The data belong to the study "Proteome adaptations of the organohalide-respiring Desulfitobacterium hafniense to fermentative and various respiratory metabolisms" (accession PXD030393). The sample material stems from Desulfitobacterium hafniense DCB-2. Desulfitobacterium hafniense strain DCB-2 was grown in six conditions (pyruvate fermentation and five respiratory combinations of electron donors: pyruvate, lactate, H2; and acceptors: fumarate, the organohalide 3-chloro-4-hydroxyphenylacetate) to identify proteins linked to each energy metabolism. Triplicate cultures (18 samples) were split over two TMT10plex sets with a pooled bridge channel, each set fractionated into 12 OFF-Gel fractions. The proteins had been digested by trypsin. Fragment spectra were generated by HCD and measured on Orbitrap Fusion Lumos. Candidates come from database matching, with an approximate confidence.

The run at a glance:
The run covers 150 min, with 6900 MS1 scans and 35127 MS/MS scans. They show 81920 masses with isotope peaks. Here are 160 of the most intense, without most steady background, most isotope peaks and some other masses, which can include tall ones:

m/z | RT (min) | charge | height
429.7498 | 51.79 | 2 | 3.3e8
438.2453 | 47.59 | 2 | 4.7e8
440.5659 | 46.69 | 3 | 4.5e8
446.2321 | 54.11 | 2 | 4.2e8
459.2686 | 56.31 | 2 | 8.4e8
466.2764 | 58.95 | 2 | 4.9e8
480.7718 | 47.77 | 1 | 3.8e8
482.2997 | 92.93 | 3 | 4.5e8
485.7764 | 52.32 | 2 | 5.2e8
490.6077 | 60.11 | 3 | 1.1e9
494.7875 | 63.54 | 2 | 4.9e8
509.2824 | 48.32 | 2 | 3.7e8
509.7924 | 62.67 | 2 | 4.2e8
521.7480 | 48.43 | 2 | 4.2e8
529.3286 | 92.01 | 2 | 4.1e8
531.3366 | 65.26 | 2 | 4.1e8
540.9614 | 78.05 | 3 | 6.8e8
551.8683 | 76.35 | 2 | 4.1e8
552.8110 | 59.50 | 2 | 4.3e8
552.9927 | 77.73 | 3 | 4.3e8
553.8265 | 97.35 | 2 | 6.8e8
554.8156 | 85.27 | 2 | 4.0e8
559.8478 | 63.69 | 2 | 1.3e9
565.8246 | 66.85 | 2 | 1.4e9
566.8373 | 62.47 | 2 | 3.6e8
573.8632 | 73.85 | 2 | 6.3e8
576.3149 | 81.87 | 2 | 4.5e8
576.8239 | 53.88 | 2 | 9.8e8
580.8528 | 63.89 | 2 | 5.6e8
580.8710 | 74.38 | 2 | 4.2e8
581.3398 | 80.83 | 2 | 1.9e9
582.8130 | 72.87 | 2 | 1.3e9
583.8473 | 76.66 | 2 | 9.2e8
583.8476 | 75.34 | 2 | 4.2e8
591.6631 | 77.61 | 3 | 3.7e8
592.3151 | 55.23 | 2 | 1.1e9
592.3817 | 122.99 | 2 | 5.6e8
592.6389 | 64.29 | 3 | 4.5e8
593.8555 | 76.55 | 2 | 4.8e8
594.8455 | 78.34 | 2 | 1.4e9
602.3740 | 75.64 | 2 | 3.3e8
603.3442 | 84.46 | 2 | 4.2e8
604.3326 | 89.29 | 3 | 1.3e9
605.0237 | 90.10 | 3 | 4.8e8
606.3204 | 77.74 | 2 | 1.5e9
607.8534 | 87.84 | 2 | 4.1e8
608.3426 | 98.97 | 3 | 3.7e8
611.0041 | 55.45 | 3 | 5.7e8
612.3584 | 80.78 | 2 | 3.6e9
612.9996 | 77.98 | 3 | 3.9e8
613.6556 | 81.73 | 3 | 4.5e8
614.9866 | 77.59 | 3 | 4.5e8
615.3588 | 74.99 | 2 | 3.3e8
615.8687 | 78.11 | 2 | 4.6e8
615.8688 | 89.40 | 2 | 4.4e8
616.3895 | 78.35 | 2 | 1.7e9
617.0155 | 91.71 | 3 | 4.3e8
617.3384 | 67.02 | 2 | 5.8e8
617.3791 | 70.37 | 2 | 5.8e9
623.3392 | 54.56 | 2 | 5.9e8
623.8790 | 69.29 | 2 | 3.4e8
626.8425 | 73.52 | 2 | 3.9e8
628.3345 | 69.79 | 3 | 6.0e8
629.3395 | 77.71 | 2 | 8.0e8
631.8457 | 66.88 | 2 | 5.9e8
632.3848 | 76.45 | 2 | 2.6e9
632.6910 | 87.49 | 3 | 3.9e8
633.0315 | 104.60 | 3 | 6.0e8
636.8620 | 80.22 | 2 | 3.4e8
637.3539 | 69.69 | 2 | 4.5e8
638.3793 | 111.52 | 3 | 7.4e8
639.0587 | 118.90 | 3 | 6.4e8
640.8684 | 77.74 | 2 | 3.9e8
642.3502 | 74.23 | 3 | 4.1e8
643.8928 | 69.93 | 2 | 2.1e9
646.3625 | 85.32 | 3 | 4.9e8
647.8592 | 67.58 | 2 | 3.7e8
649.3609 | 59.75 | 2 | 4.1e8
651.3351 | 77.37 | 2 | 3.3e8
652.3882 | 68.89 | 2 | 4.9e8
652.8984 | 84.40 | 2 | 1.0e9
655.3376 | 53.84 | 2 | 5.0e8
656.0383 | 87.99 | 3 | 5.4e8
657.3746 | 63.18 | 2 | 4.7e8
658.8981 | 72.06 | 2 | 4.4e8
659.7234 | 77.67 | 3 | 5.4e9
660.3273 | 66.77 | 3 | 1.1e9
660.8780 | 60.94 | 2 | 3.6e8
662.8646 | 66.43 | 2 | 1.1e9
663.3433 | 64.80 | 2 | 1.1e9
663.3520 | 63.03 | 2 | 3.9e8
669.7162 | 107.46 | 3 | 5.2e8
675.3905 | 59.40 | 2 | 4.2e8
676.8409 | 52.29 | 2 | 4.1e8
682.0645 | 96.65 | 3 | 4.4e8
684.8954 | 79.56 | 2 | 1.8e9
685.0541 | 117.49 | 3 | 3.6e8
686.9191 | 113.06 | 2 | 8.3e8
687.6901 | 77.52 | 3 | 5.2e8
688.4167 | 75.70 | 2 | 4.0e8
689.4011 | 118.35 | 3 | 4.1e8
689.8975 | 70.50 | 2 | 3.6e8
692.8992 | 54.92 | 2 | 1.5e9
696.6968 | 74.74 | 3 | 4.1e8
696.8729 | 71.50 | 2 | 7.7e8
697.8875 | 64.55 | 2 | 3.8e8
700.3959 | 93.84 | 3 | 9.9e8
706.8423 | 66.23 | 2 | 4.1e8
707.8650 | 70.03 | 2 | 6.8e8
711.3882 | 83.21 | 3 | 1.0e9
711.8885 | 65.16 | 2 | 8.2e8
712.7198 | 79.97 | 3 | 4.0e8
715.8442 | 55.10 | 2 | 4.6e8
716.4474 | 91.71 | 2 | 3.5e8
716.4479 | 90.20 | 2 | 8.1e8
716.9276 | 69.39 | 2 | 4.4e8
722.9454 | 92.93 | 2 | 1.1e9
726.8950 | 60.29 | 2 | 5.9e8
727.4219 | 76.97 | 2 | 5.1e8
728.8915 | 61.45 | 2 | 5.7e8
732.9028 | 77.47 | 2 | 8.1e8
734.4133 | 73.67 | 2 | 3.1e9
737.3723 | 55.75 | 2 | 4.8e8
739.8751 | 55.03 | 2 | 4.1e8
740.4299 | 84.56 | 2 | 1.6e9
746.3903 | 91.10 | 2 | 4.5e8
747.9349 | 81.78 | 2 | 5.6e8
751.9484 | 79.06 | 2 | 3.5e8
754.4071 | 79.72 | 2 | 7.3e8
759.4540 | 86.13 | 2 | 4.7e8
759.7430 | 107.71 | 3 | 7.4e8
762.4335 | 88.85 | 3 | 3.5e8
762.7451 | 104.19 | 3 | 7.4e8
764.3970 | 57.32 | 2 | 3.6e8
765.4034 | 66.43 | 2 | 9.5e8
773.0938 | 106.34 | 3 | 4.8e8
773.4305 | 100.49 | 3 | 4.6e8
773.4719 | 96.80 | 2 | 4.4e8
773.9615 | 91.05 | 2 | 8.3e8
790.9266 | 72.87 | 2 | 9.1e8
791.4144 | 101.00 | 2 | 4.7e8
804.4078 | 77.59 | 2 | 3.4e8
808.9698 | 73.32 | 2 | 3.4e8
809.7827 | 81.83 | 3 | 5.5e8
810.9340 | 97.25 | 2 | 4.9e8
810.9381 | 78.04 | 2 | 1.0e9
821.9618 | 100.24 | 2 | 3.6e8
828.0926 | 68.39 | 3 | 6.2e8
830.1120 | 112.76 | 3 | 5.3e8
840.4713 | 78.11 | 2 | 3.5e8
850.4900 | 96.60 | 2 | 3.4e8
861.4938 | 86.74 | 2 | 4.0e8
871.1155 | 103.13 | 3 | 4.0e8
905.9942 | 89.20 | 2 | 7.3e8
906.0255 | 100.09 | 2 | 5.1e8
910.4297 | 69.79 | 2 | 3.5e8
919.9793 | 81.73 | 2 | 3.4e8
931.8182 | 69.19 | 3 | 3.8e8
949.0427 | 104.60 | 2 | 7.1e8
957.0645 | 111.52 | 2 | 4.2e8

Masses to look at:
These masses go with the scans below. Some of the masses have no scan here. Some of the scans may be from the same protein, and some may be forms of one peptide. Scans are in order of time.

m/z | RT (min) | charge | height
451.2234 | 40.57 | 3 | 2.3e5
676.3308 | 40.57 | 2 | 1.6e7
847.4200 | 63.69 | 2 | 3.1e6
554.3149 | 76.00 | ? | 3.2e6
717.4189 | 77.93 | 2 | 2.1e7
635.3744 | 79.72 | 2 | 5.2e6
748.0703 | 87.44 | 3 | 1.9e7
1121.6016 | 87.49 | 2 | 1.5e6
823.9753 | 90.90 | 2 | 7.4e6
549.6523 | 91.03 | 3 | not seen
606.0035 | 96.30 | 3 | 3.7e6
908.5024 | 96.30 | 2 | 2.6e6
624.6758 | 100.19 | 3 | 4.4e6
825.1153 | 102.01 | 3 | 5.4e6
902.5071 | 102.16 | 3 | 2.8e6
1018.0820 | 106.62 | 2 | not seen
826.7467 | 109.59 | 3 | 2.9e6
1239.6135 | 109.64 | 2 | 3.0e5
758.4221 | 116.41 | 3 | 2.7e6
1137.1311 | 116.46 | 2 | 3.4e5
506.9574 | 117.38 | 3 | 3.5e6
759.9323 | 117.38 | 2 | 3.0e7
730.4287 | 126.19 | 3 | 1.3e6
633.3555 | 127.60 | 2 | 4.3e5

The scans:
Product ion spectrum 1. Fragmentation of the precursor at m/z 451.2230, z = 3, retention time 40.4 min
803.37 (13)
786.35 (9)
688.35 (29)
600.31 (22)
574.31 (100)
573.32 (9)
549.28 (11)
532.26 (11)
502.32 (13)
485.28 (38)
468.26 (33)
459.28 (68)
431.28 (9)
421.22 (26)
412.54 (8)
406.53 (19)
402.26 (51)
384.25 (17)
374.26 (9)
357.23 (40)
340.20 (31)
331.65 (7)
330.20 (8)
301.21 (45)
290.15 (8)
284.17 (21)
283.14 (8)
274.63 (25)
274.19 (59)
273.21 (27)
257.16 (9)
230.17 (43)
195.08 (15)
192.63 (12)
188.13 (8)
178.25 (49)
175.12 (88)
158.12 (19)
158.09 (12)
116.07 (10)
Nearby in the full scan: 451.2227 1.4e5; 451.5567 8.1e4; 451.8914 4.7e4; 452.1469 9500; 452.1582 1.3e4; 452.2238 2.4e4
Best hit: (tmt)-ATGDNDQM(ox)VR [very strong]
From: Inner-membrane translocator (Dhaf_4552, B8FWQ5)
Assigned peaks: 175.12: y1 +R | 274.19: y2 +V | 421.22: y3 +M(ox) | 549.28: y4 +Q | 301.21: b1 +(tmt)-A | 402.26: b2 +T | 459.28: b3 +G | 574.31: b4 +D | 688.35: b5 +N | 803.37: b6 +D | 158.09: y1-NH3 | 257.16: y2-NH3 | 357.23: y3-CH4SO | 485.28: y4-CH4SO | 532.26: y4-NH3 | 600.31: y5-CH4SO | 384.25: b2-H2O | 786.35: b6-NH3 | 273.21: a1 | 374.26: a2 | 431.28: a3 | 230.17: intact tag

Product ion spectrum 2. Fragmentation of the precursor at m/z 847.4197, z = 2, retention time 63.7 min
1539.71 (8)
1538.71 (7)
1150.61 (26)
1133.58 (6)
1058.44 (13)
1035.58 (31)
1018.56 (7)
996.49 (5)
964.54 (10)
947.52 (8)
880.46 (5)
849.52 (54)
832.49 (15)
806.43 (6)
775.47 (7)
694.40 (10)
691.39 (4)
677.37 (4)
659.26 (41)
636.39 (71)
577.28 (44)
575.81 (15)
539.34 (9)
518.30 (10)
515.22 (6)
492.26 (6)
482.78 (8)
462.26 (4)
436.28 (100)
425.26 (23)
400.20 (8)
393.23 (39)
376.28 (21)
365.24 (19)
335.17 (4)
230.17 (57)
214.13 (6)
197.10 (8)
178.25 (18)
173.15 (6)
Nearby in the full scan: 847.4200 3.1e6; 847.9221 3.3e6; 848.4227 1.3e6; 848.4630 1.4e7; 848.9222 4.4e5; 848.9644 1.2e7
Best hit: none found

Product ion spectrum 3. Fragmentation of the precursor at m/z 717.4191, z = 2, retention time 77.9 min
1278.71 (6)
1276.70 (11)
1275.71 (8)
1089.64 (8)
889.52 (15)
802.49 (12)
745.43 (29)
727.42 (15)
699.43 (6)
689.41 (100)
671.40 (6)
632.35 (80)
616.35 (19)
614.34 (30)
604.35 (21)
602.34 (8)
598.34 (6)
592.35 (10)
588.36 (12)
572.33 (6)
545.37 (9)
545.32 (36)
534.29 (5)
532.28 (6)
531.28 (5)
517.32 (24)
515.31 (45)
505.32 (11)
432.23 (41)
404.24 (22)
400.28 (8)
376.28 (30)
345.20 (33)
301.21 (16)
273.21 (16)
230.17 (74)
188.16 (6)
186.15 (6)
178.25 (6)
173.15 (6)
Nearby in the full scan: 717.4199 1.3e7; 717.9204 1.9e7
Best hit: (tmt)-DSLSLPSEK(tmt) [very strong]
From: PEP-utilising protein mobile region (Dhaf_4241, B8FUH8)
Assigned peaks: 376.28: y1 +K(tmt) | 505.32: y2 +E | 592.35: y3 +S | 689.41: y4 +P | 802.49: y5 +L | 889.52: y6 +S | 1089.64: y8 +SL | 345.20: b1 +(tmt)-D | 432.23: b2 +S | 545.32: b3 +L | 632.35: b4 +S | 745.43: b5 +L | 671.40: y4-H2O | 614.34: b4-H2O | 727.42: b5-H2O | 404.24: a2 | 517.32: a3 | 604.35: a4 | 230.17: intact tag

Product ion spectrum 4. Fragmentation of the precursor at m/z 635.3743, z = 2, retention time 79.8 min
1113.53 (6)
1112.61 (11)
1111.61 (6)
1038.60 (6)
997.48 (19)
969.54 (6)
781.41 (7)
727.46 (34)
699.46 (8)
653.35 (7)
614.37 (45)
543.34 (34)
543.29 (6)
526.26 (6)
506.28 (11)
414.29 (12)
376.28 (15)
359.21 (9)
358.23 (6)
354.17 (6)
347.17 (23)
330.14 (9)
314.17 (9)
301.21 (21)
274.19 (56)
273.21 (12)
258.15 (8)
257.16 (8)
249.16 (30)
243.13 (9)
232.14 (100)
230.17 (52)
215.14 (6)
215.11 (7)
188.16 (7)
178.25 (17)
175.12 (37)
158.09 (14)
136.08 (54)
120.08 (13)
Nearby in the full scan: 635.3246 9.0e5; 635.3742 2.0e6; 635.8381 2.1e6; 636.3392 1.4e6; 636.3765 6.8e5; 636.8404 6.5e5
Best hit: (tmt)-AIEALPVN(deam)GR [very strong]
From: Uncharacterized protein (Dhaf_1512, B8FP39)
Assigned peaks: 175.12: y1 +R | 232.14: y2 +G | 347.17: y3 +N(deam) | 543.29: y5 +PV | 969.54: y9 | 301.21: b1 +(tmt)-A | 414.29: b2 +I | 543.34: b3 +E | 614.37: b4 +A | 727.46: b5 +L | 1038.60: b8 +PVN(deam) | 158.09: y1-NH3 | 215.11: y2-NH3 | 330.14: y3-NH3 | 526.26: y5-NH3 | 273.21: a1 | 699.46: a5 | 215.14: IE-CO internal | 243.13: IE internal | 314.17: IEA internal | 230.17: intact tag

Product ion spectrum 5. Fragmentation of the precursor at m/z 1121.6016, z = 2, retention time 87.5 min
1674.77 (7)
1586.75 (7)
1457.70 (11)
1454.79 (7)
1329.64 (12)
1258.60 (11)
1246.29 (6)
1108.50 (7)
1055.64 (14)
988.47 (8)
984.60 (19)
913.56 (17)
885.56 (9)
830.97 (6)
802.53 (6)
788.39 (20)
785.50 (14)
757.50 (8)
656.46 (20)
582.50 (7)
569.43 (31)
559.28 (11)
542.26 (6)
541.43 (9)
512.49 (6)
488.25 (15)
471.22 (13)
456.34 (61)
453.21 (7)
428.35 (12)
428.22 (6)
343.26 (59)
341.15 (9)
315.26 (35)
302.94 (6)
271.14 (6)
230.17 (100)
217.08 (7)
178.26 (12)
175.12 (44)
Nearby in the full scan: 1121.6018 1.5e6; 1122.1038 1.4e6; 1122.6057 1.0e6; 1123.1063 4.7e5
Best hit: (tmt)-ILLSEQAAQAAETQAPTDR [very strong]
From: Transposase (Dhaf_4186, B8FTV1)
Assigned peaks: 175.12: y1 +R | 488.25: y4 +PTD | 559.28: y5 +A | 788.39: y7 +TQ | 988.47: y9 +AE | 1258.60: y12 +AQA | 1329.64: y13 +A | 1457.70: y14 +Q | 1586.75: y15 +E | 343.26: b1 +(tmt)-I | 456.34: b2 +L | 569.43: b3 +L | 656.46: b4 +S | 785.50: b5 +E | 913.56: b6 +Q | 984.60: b7 +A | 1055.64: b8 +A | 471.22: y4-NH3 | 542.26: y5-NH3 | 315.26: a1 | 428.35: a2 | 541.43: a3 | 757.50: a5 | 885.56: a6 | 217.08: SE internal | 271.14: QAA internal | 230.17: intact tag

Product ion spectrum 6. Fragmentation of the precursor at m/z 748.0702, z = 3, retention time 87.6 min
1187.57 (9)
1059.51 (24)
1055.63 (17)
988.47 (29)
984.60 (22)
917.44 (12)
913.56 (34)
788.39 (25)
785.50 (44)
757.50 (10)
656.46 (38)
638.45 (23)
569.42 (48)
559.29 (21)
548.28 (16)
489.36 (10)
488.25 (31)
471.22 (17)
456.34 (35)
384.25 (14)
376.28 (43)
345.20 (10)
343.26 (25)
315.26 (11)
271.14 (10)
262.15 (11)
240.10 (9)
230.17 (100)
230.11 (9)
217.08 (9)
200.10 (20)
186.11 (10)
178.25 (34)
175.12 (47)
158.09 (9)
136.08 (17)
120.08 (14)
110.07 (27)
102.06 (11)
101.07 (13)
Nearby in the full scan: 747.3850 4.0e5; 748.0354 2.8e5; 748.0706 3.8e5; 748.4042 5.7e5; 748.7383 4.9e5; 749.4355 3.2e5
The same neutral mass as scan 5, at another charge and at about the same time. Recurring here: scan 5's b6, b7, b8, y1, y4, y5, y7 and y9.
Best hit: (tmt)-ILLSEQAAQAAETQAPTDR [very strong]
From: Transposase (Dhaf_4186, B8FTV1)
Assigned peaks: 175.12: y1 +R | 488.25: y4 +PTD | 559.29: y5 +A | 788.39: y7 +TQ | 917.44: y8 +E | 988.47: y9 +A | 1059.51: y10 +A | 1187.57: y11 +Q | 343.26: b1 +(tmt)-I | 456.34: b2 +L | 569.42: b3 +L | 656.46: b4 +S | 785.50: b5 +E | 913.56: b6 +Q | 984.60: b7 +A | 1055.63: b8 +A | 158.09: y1-NH3 | 471.22: y4-NH3 | 271.14: y5-H2O++ | 638.45: b4-H2O | 315.26: a1 | 757.50: a5 | 200.10: QA internal | 217.08: SE internal | 230.11: TQ internal | 101.07: imm Q | 102.06: imm E | 230.17: intact tag

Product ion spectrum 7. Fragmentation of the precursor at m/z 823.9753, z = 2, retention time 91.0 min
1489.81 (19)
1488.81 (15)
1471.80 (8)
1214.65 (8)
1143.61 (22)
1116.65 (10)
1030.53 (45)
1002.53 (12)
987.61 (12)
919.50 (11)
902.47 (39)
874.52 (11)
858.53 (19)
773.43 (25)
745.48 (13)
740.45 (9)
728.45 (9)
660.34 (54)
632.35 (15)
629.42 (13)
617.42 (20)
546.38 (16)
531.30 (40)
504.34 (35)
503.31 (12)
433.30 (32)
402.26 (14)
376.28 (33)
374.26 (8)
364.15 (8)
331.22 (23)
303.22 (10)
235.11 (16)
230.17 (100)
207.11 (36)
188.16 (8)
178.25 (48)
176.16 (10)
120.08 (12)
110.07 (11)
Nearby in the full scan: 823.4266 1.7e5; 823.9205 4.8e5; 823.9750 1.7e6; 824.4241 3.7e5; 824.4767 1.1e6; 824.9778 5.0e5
Best hit: (tmt)-TAEELEQLAGK(tmt) [very strong]
From: Methyl-accepting chemotaxis sensory transducer with Cache sensor (Dhaf_1328, B8G266)
Assigned peaks: 376.28: y1 +K(tmt) | 433.30: y2 +G | 504.34: y3 +A | 617.42: y4 +L | 745.48: y5 +Q | 874.52: y6 +E | 987.61: y7 +L | 1116.65: y8 +E | 331.22: b1 +(tmt)-T | 402.26: b2 +A | 531.30: b3 +E | 660.34: b4 +E | 773.43: b5 +L | 902.47: b6 +E | 1030.53: b7 +Q | 1143.61: b8 +L | 1214.65: b9 +A | 728.45: y5-NH3 | 303.22: a1 | 374.26: a2 | 503.31: a3 | 632.35: a4 | 1002.53: a7 | 230.17: intact tag

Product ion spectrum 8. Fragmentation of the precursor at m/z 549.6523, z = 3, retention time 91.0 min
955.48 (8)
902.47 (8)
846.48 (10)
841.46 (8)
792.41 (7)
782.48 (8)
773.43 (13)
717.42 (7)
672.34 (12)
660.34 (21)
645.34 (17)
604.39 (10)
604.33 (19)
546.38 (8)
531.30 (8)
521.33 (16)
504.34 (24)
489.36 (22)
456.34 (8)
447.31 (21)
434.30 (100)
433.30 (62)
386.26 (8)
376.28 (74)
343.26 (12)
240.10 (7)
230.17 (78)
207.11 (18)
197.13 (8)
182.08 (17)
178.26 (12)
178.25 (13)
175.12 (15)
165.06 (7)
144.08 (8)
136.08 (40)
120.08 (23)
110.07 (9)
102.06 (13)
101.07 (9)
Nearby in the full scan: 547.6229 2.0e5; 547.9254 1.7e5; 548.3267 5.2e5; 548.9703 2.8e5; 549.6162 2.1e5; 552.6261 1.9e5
The same neutral mass as scan 7, at another charge and at about the same time. Shared peaks include that scan's b3, b4, b5, b6, y1, y2 and y3.
Best hit: (tmt)-TAEELEQLAGK(tmt) [very strong]
From: Methyl-accepting chemotaxis sensory transducer with Cache sensor (Dhaf_1328, B8G266)
Assigned peaks: 376.28: y1 +K(tmt) | 433.30: y2 +G | 504.34: y3 +A | 531.30: b3 +(tmt)-TAE | 660.34: b4 +E | 773.43: b5 +L | 902.47: b6 +E | 101.07: imm Q | 102.06: imm E | 230.17: intact tag

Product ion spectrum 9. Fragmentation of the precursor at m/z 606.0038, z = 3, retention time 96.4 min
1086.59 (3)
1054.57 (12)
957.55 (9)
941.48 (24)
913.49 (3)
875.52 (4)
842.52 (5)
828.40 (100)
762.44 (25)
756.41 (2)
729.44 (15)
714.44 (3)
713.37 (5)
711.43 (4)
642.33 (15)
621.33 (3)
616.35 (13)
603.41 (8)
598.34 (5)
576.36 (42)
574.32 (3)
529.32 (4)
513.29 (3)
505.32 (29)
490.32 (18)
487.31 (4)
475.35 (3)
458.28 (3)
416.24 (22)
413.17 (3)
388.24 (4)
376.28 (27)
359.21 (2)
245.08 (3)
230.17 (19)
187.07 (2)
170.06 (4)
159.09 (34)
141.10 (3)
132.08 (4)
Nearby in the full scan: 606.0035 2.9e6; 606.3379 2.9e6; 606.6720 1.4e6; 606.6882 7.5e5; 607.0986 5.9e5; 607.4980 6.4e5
Best hit: (tmt)-GEPEADILWAEK(tmt) [very strong]
From: Hydrolase (Dhaf_4886, B8G0E4)
Assigned peaks: 376.28: y1 +K(tmt) | 505.32: y2 +E | 576.36: y3 +A | 762.44: y4 +W | 875.52: y5 +L | 416.24: b2 +(tmt)-GE | 513.29: b3 +P | 642.33: b4 +E | 713.37: b5 +A | 828.40: b6 +D | 941.48: b7 +I | 1054.57: b8 +L | 487.31: y2-H2O | 756.41: y11-H2O++ | 388.24: a2 | 913.49: a7 | 187.07: AD internal | 413.17: PEAD internal | 159.09: imm W | 230.17: intact tag

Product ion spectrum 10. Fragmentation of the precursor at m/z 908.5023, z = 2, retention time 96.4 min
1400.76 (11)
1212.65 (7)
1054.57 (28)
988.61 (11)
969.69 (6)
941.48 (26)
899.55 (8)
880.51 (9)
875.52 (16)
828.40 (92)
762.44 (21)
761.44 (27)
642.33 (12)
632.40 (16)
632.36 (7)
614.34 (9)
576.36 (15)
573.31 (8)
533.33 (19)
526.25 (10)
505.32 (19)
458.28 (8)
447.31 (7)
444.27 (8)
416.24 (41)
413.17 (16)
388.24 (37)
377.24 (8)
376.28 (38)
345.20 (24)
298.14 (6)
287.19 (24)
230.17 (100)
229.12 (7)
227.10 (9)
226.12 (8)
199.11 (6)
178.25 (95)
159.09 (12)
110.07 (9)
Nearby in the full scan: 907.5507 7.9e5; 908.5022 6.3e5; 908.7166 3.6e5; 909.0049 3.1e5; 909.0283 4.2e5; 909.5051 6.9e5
Same neutral mass as scan 9, at another charge and at about the same time. Shared peaks include that scan's b6, b7, b8, y1, y2, y3, y4 and y5.
Best hit: (tmt)-GEPEADILWAEK(tmt) [very strong]
From: Hydrolase (Dhaf_4886, B8G0E4)
Assigned peaks: 376.28: y1 +K(tmt) | 505.32: y2 +E | 576.36: y3 +A | 762.44: y4 +W | 875.52: y5 +L | 988.61: y6 +I | 1400.76: y10 | 287.19: b1 +(tmt)-G | 416.24: b2 +E | 642.33: b4 +PE | 828.40: b6 +AD | 941.48: b7 +I | 1054.57: b8 +L | 388.24: a2 | 614.34: a4 | 199.11: EP-CO internal | 227.10: EP internal | 229.12: DI internal | 298.14: PEA internal | 413.17: PEAD internal | 526.25: PEADI internal | 159.09: imm W | 230.17: intact tag

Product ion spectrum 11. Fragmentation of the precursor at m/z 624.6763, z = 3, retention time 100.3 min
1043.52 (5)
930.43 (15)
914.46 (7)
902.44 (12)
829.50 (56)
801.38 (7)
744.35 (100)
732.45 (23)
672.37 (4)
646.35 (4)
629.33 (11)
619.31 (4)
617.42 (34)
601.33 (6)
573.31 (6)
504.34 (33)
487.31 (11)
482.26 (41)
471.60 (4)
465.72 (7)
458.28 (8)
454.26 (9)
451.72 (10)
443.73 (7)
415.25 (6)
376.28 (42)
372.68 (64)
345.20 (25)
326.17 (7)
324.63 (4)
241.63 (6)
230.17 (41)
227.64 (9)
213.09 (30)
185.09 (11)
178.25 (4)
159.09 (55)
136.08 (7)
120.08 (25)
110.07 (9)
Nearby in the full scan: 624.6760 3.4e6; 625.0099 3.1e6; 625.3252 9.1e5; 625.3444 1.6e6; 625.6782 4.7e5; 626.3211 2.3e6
Best hit: (tmt)-DHFDWLPDLQK(tmt) [very strong]
From: Uncharacterized protein (Dhaf_1512, B8FP39)
Assigned peaks: 376.28: y1 +K(tmt) | 504.34: y2 +Q | 617.42: y3 +L | 732.45: y4 +D | 829.50: y5 +P | 415.25: y5++ | 345.20: b1 +(tmt)-D | 482.26: b2 +H | 241.63: b2++ | 629.33: b3 +F | 744.35: b4 +D | 372.68: b4++ | 930.43: b5 +W | 465.72: b5++ | 1043.52: b6 +L | 487.31: y2-NH3 | 454.26: a2 | 601.33: a3 | 902.44: a5 | 185.09: PD-CO internal | 213.09: PD internal | 326.17: LPD internal | 110.07: imm H | 120.08: imm F | 159.09: imm W | 230.17: intact tag

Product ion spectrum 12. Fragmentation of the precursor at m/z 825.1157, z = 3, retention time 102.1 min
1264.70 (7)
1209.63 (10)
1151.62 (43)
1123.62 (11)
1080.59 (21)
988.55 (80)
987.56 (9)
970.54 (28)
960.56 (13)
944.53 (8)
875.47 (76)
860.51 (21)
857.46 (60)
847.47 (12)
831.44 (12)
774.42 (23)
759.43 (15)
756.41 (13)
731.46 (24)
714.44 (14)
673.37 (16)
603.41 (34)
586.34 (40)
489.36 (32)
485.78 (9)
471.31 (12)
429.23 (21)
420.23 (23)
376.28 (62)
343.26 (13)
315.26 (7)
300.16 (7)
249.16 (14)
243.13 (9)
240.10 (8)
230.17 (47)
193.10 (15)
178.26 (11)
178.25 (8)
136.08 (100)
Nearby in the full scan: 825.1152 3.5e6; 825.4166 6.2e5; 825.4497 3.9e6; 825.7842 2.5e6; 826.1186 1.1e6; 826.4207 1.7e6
Best hit: (tmt)-IQDSTTLYLEGYEQNLK(tmt) [very strong]
From: Methyl-accepting chemotaxis sensory transducer with Cache sensor (Dhaf_1328, B8G266)
Assigned peaks: 376.28: y1 +K(tmt) | 489.36: y2 +L | 603.41: y3 +N | 731.46: y4 +Q | 860.51: y5 +E | 1080.59: y7 +GY | 1209.63: y8 +E | 343.26: b1 +(tmt)-I | 471.31: b2 +Q | 586.34: b3 +D | 673.37: b4 +S | 774.42: b5 +T | 875.47: b6 +T | 988.55: b7 +L | 1151.62: b8 +Y | 1264.70: b9 +L | 714.44: y4-NH3 | 756.41: b5-H2O | 857.46: b6-H2O | 970.54: b7-H2O | 315.26: a1 | 847.47: a6 | 960.56: a7 | 1123.62: a8 | 243.13: LE internal | 300.16: LEG internal | 136.08: imm Y | 230.17: intact tag

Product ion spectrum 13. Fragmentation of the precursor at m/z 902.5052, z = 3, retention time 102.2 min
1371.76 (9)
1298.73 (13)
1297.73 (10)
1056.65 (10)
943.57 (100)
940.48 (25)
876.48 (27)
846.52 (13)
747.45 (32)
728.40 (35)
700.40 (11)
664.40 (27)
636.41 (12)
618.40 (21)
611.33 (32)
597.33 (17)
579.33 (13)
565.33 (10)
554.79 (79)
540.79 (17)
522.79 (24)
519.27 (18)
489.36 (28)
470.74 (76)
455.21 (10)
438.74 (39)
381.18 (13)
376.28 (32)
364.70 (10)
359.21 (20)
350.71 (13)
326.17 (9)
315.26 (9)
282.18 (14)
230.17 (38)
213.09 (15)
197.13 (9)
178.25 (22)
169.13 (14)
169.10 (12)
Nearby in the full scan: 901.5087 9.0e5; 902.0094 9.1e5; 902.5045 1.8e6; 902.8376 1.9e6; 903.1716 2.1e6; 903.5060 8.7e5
Best hit: (tmt)-IM(ox)THPDPALIGEEIPVEELK(tmt) [very strong]
From: Methyl-accepting chemotaxis sensory transducer with Cache sensor (Dhaf_1328, B8G266)
Assigned peaks: 376.28: y1 +K(tmt) | 489.36: y2 +L | 618.40: y3 +E | 747.45: y4 +E | 846.52: y5 +V | 943.57: y6 +P | 1056.65: y7 +I | 1371.76: y10 +GEE | 728.40: b4 | 364.70: b4++ | 940.48: b6 +PD | 470.74: b6++ | 519.27: b7++ +P | 554.79: b8++ +A | 611.33: b9++ +L | 664.40: b4-CH4SO | 876.48: b6-CH4SO | 315.26: a1 | 700.40: a4 | 169.10: PA internal | 169.13: PV-CO internal | 197.13: PV internal | 213.09: PD internal | 282.18: PAL internal | 326.17: PVE internal | 381.18: PDPA internal | 455.21: PVEE internal | 230.17: intact tag

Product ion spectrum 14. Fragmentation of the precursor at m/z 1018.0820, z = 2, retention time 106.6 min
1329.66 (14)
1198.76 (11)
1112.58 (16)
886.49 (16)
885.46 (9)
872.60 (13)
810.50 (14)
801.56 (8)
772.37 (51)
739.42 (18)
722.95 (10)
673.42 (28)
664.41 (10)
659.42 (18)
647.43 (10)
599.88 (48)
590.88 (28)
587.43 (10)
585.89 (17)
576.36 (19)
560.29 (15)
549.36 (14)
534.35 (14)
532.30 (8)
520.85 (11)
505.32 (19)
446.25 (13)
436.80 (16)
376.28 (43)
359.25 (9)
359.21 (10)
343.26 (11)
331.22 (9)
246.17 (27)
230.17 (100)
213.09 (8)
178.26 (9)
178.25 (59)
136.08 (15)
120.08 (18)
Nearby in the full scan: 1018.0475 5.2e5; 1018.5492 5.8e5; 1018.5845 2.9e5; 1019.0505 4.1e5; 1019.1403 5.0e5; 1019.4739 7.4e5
Best hit: (tmt)-ESNPDILNIYLGTK(tmt) [very strong]
From: Methyl-accepting chemotaxis sensory transducer with Cache sensor (Dhaf_1328, B8G266)
Assigned peaks: 376.28: y1 +K(tmt) | 534.35: y3 +GT | 647.43: y4 +L | 810.50: y5 +Y | 359.21: b1 +(tmt)-E | 446.25: b2 +S | 560.29: b3 +N | 772.37: b5 +PD | 885.46: b6 +I | 1112.58: b8 +LN | 359.25: y1-NH3 | 331.22: a1 | 532.30: a3 | 136.08: imm Y | 230.17: intact tag

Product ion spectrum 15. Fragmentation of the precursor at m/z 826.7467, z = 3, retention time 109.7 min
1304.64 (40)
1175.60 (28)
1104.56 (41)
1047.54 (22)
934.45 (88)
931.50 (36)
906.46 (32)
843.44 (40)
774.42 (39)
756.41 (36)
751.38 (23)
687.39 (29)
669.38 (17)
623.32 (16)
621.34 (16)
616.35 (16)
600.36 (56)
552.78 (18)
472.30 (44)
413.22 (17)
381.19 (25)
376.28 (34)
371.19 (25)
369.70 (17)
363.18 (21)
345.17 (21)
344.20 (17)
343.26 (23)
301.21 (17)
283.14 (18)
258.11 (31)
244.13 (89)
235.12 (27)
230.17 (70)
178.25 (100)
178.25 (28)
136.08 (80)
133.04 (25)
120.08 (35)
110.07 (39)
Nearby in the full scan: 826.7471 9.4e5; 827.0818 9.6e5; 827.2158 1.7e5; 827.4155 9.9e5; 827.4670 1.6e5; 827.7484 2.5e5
Best hit: (tmt)-LEQSSC(cam)LGAEYFIQEIHPQ [very strong]
From: Hydrolase (Dhaf_4886, B8G0E4)
Assigned peaks: 244.13: y2 +PQ | 381.19: y3 +H | 623.32: y5 +EI | 751.38: y6 +Q | 343.26: b1 +(tmt)-L | 472.30: b2 +E | 600.36: b3 +Q | 687.39: b4 +S | 774.42: b5 +S | 934.45: b6 +C(cam) | 1047.54: b7 +L | 1104.56: b8 +G | 1175.60: b9 +A | 1304.64: b10 +E | 363.18: y3-H2O | 669.38: b4-H2O | 756.41: b5-H2O | 906.46: a6 | 235.12: HP internal | 258.11: EQ internal | 371.19: IQE internal | 110.07: imm H | 120.08: imm F | 133.04: imm C(cam) | 136.08: imm Y | 230.17: intact tag

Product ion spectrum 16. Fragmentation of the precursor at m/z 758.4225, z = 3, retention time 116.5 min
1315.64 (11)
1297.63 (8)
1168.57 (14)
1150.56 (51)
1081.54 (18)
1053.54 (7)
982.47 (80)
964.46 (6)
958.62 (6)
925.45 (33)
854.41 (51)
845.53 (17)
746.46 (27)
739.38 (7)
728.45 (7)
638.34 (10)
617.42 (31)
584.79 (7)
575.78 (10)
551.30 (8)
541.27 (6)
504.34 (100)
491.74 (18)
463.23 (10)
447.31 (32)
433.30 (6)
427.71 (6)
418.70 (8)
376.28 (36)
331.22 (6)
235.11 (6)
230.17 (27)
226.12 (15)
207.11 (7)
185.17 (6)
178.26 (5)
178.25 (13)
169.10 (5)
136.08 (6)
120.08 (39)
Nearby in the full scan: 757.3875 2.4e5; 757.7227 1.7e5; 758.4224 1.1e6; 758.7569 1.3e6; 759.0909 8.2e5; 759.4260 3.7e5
Best hit: (tmt)-TYGSTDAGVSFLVELGAK(tmt) [very strong]
From: Hydrolase (Dhaf_4886, B8G0E4)
Assigned peaks: 376.28: y1 +K(tmt) | 447.31: y2 +A | 504.34: y3 +G | 617.42: y4 +L | 746.46: y5 +E | 845.53: y6 +V | 958.62: y7 +L | 331.22: b1 +(tmt)-T | 551.30: b3 +YG | 638.34: b4 +S | 739.38: b5 +T | 854.41: b6 +D | 925.45: b7 +A | 982.47: b8 +G | 1081.54: b9 +V | 1168.57: b10 +S | 1315.64: b11 +F | 728.45: y5-H2O | 964.46: b8-H2O | 1150.56: b10-H2O | 1297.63: b11-H2O | 1053.54: a9 | 207.11: SF-CO internal | 235.11: SF internal | 120.08: imm F | 136.08: imm Y | 230.17: intact tag

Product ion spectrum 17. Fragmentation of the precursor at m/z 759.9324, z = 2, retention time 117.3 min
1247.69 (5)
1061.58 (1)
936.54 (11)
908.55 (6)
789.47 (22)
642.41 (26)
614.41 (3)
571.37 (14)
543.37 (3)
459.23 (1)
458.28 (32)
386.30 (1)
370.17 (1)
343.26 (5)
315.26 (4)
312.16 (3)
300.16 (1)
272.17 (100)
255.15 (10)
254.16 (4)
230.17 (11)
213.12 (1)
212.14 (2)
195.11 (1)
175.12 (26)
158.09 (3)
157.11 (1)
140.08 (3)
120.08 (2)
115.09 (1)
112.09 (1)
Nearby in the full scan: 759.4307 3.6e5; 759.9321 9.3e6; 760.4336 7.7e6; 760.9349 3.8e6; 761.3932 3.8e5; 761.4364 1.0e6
Best hit: (tmt)-IDIAFFPVDPR [very strong]
From: Hydrolase (Dhaf_4886, B8G0E4)
Assigned peaks: 175.12: y1 +R | 272.17: y2 +P | 1061.58: y9 | 343.26: b1 +(tmt)-I | 458.28: b2 +D | 571.37: b3 +I | 642.41: b4 +A | 789.47: b5 +F | 936.54: b6 +F | 1247.69: b9 +PVD | 157.11: y1-H2O | 158.09: y1-NH3 | 254.16: y2-H2O | 255.15: y2-NH3 | 370.17: y3-NH3 | 315.26: a1 | 543.37: a3 | 614.41: a4 | 908.55: a6 | 300.16: DIA internal | 312.16: PVD internal | 459.23: FPVD internal | 112.09: imm R-NH3 | 120.08: imm F | 230.17: intact tag

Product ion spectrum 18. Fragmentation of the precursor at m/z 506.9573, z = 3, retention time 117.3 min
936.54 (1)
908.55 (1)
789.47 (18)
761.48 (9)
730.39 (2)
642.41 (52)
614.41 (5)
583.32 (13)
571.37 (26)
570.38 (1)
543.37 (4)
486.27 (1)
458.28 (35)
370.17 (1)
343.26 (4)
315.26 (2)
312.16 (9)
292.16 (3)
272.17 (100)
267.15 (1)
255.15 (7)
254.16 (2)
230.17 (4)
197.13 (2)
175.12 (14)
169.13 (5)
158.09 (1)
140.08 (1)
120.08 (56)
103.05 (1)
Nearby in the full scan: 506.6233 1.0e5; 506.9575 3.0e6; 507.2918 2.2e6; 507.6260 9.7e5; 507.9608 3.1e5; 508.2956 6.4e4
The same neutral mass as scan 17, at another charge and at about the same time. The peaks in common include scan 17's b1, b2, b3, b4, b5, b6, y1 and y2.
Best hit: (tmt)-IDIAFFPVDPR [very strong]
From: Hydrolase (Dhaf_4886, B8G0E4)
Assigned peaks: 175.12: y1 +R | 272.17: y2 +P | 486.27: y4 +VD | 583.32: y5 +P | 292.16: y5++ | 730.39: y6 +F | 343.26: b1 +(tmt)-I | 458.28: b2 +D | 571.37: b3 +I | 642.41: b4 +A | 789.47: b5 +F | 936.54: b6 +F | 158.09: y1-NH3 | 254.16: y2-H2O | 255.15: y2-NH3 | 370.17: y3-NH3 | 315.26: a1 | 543.37: a3 | 614.41: a4 | 761.48: a5 | 908.55: a6 | 169.13: PV-CO internal | 197.13: PV internal | 312.16: PVD internal | 120.08: imm F | 230.17: intact tag

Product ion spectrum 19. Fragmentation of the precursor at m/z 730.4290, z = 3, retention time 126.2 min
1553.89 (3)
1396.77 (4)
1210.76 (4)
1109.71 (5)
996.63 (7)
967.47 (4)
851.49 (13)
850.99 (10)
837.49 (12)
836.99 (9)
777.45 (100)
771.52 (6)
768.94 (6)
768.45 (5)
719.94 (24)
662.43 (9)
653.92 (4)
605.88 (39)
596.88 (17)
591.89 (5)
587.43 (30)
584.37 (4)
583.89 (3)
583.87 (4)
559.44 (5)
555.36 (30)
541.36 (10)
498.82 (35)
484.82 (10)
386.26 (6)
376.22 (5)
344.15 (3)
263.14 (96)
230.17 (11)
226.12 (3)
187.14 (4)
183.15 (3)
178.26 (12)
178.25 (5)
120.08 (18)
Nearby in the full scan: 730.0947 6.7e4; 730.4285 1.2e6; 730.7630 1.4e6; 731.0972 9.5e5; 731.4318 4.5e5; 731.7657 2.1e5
Best hit: (tmt)-K(tmt)PSPQLTIDDFILPF [very strong]
From: Transposase (Dhaf_4186, B8FTV1)
Assigned peaks: 263.14: y2 +PF | 376.22: y3 +L | 587.43: b1 +(tmt)-K(tmt) | 771.52: b3 +PS | 386.26: b3++ | 996.63: b5 +PQ | 498.82: b5++ | 1109.71: b6 +L | 555.36: b6++ | 1210.76: b7 +T | 605.88: b7++ | 662.43: b8++ +I | 719.94: b9++ +D | 1553.89: b10 +D | 777.45: b10++ | 850.99: b11++ +F | 596.88: b7-H2O++ | 768.45: b10-H2O++ | 768.94: b10-NH3++ | 559.44: a1 | 226.12: PQ internal | 344.15: IDD internal | 120.08: imm F | 230.17: intact tag | 851.49: b11++ 13C

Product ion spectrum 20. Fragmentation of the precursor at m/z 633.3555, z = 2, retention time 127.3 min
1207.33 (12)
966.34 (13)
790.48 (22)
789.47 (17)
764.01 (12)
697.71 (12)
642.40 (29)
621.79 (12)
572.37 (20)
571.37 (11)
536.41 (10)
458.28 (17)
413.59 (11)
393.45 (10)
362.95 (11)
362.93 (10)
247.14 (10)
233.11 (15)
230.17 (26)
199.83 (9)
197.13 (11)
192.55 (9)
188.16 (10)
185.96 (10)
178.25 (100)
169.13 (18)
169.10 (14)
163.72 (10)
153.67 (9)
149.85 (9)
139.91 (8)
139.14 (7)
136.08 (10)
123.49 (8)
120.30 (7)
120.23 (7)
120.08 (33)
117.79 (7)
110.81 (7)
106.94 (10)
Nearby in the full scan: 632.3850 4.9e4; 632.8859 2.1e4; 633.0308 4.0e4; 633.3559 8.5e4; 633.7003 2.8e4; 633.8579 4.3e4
Against scan 18, the neutral mass is about 253.15 Da lighter. The peaks in common include scan 18's b2, b3, b4 and b5. Moved by the same mass: scan 18's y4 to 233.11 (y2 here).
Best hit: (tmt)-IDIAFFPVD [very strong]
From: Hydrolase (Dhaf_4886, B8G0E4)
Assigned peaks: 233.11: y2 +VD | 458.28: b2 +(tmt)-ID | 571.37: b3 +I | 642.40: b4 +A | 789.47: b5 +F | 120.08: imm F | 230.17: intact tag

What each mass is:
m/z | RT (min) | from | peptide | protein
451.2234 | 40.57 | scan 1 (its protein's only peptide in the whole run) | (tmt)-ATGDNDQM(ox)VR | Inner-membrane translocator (B8FWQ5) (rests on one peptide)
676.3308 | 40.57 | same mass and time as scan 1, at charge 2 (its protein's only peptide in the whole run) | (tmt)-ATGDNDQM(ox)VR | Inner-membrane translocator (B8FWQ5) (rests on one peptide)
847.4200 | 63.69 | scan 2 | unassigned | -
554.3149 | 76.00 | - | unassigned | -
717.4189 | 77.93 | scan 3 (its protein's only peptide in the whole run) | (tmt)-DSLSLPSEK(tmt) | PEP-utilising protein mobile region (B8FUH8) (rests on one peptide)
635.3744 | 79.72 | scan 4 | (tmt)-AIEALPVN(deam)GR | Uncharacterized protein (B8FP39)
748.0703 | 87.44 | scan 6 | (tmt)-ILLSEQAAQAAETQAPTDR | Transposase (B8FTV1)
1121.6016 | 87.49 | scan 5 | (tmt)-ILLSEQAAQAAETQAPTDR | Transposase (B8FTV1)
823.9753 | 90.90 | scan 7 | (tmt)-TAEELEQLAGK(tmt) | Methyl-accepting chemotaxis sensory transducer with Cache sensor (B8G266)
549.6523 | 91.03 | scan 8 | (tmt)-TAEELEQLAGK(tmt) | Methyl-accepting chemotaxis sensory transducer with Cache sensor (B8G266)
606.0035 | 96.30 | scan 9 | (tmt)-GEPEADILWAEK(tmt) | Hydrolase (B8G0E4)
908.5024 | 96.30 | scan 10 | (tmt)-GEPEADILWAEK(tmt) | Hydrolase (B8G0E4)
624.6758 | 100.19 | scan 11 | (tmt)-DHFDWLPDLQK(tmt) | Uncharacterized protein (B8FP39)
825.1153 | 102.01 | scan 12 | (tmt)-IQDSTTLYLEGYEQNLK(tmt) | Methyl-accepting chemotaxis sensory transducer with Cache sensor (B8G266)
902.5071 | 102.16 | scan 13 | (tmt)-IM(ox)THPDPALIGEEIPVEELK(tmt) | Methyl-accepting chemotaxis sensory transducer with Cache sensor (B8G266)
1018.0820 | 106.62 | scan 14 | (tmt)-ESNPDILNIYLGTK(tmt) | Methyl-accepting chemotaxis sensory transducer with Cache sensor (B8G266)
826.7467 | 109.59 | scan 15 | (tmt)-LEQSSC(cam)LGAEYFIQEIHPQ | Hydrolase (B8G0E4)
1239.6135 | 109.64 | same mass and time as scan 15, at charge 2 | (tmt)-LEQSSC(cam)LGAEYFIQEIHPQ | Hydrolase (B8G0E4)
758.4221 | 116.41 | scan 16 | (tmt)-TYGSTDAGVSFLVELGAK(tmt) | Hydrolase (B8G0E4)
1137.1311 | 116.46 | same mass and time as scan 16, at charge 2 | (tmt)-TYGSTDAGVSFLVELGAK(tmt) | Hydrolase (B8G0E4)
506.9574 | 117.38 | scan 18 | (tmt)-IDIAFFPVDPR | Hydrolase (B8G0E4)
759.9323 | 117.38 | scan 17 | (tmt)-IDIAFFPVDPR | Hydrolase (B8G0E4)
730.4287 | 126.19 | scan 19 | (tmt)-K(tmt)PSPQLTIDDFILPF | Transposase (B8FTV1)
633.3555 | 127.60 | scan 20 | (tmt)-IDIAFFPVD | Hydrolase (B8G0E4)

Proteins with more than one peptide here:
- Scans 4 and 11: 2 peptides of Uncharacterized protein (Dhaf_1512, B8FP39). These scans cover residues 165-185 of its 222 residues.
- Scans 5, 6 and 19: 2 peptides of Transposase (Dhaf_4186, B8FTV1). These scans cover residues 4-18 and 128-146 of its 509 residues.
- Scans 7, 8, 12, 13 and 14: 4 peptides of Methyl-accepting chemotaxis sensory transducer with Cache sensor (Dhaf_1328, B8G266). These scans cover residues 51-67, 96-109, 209-228 and 638-648 of its 658 residues.
- Scans 9, 10, 15, 16, 17, 18 and 20: 5 peptides of Hydrolase (Dhaf_4886, B8G0E4). These scans cover residues 111-128, 146-157 and 171-200 of its 240 residues.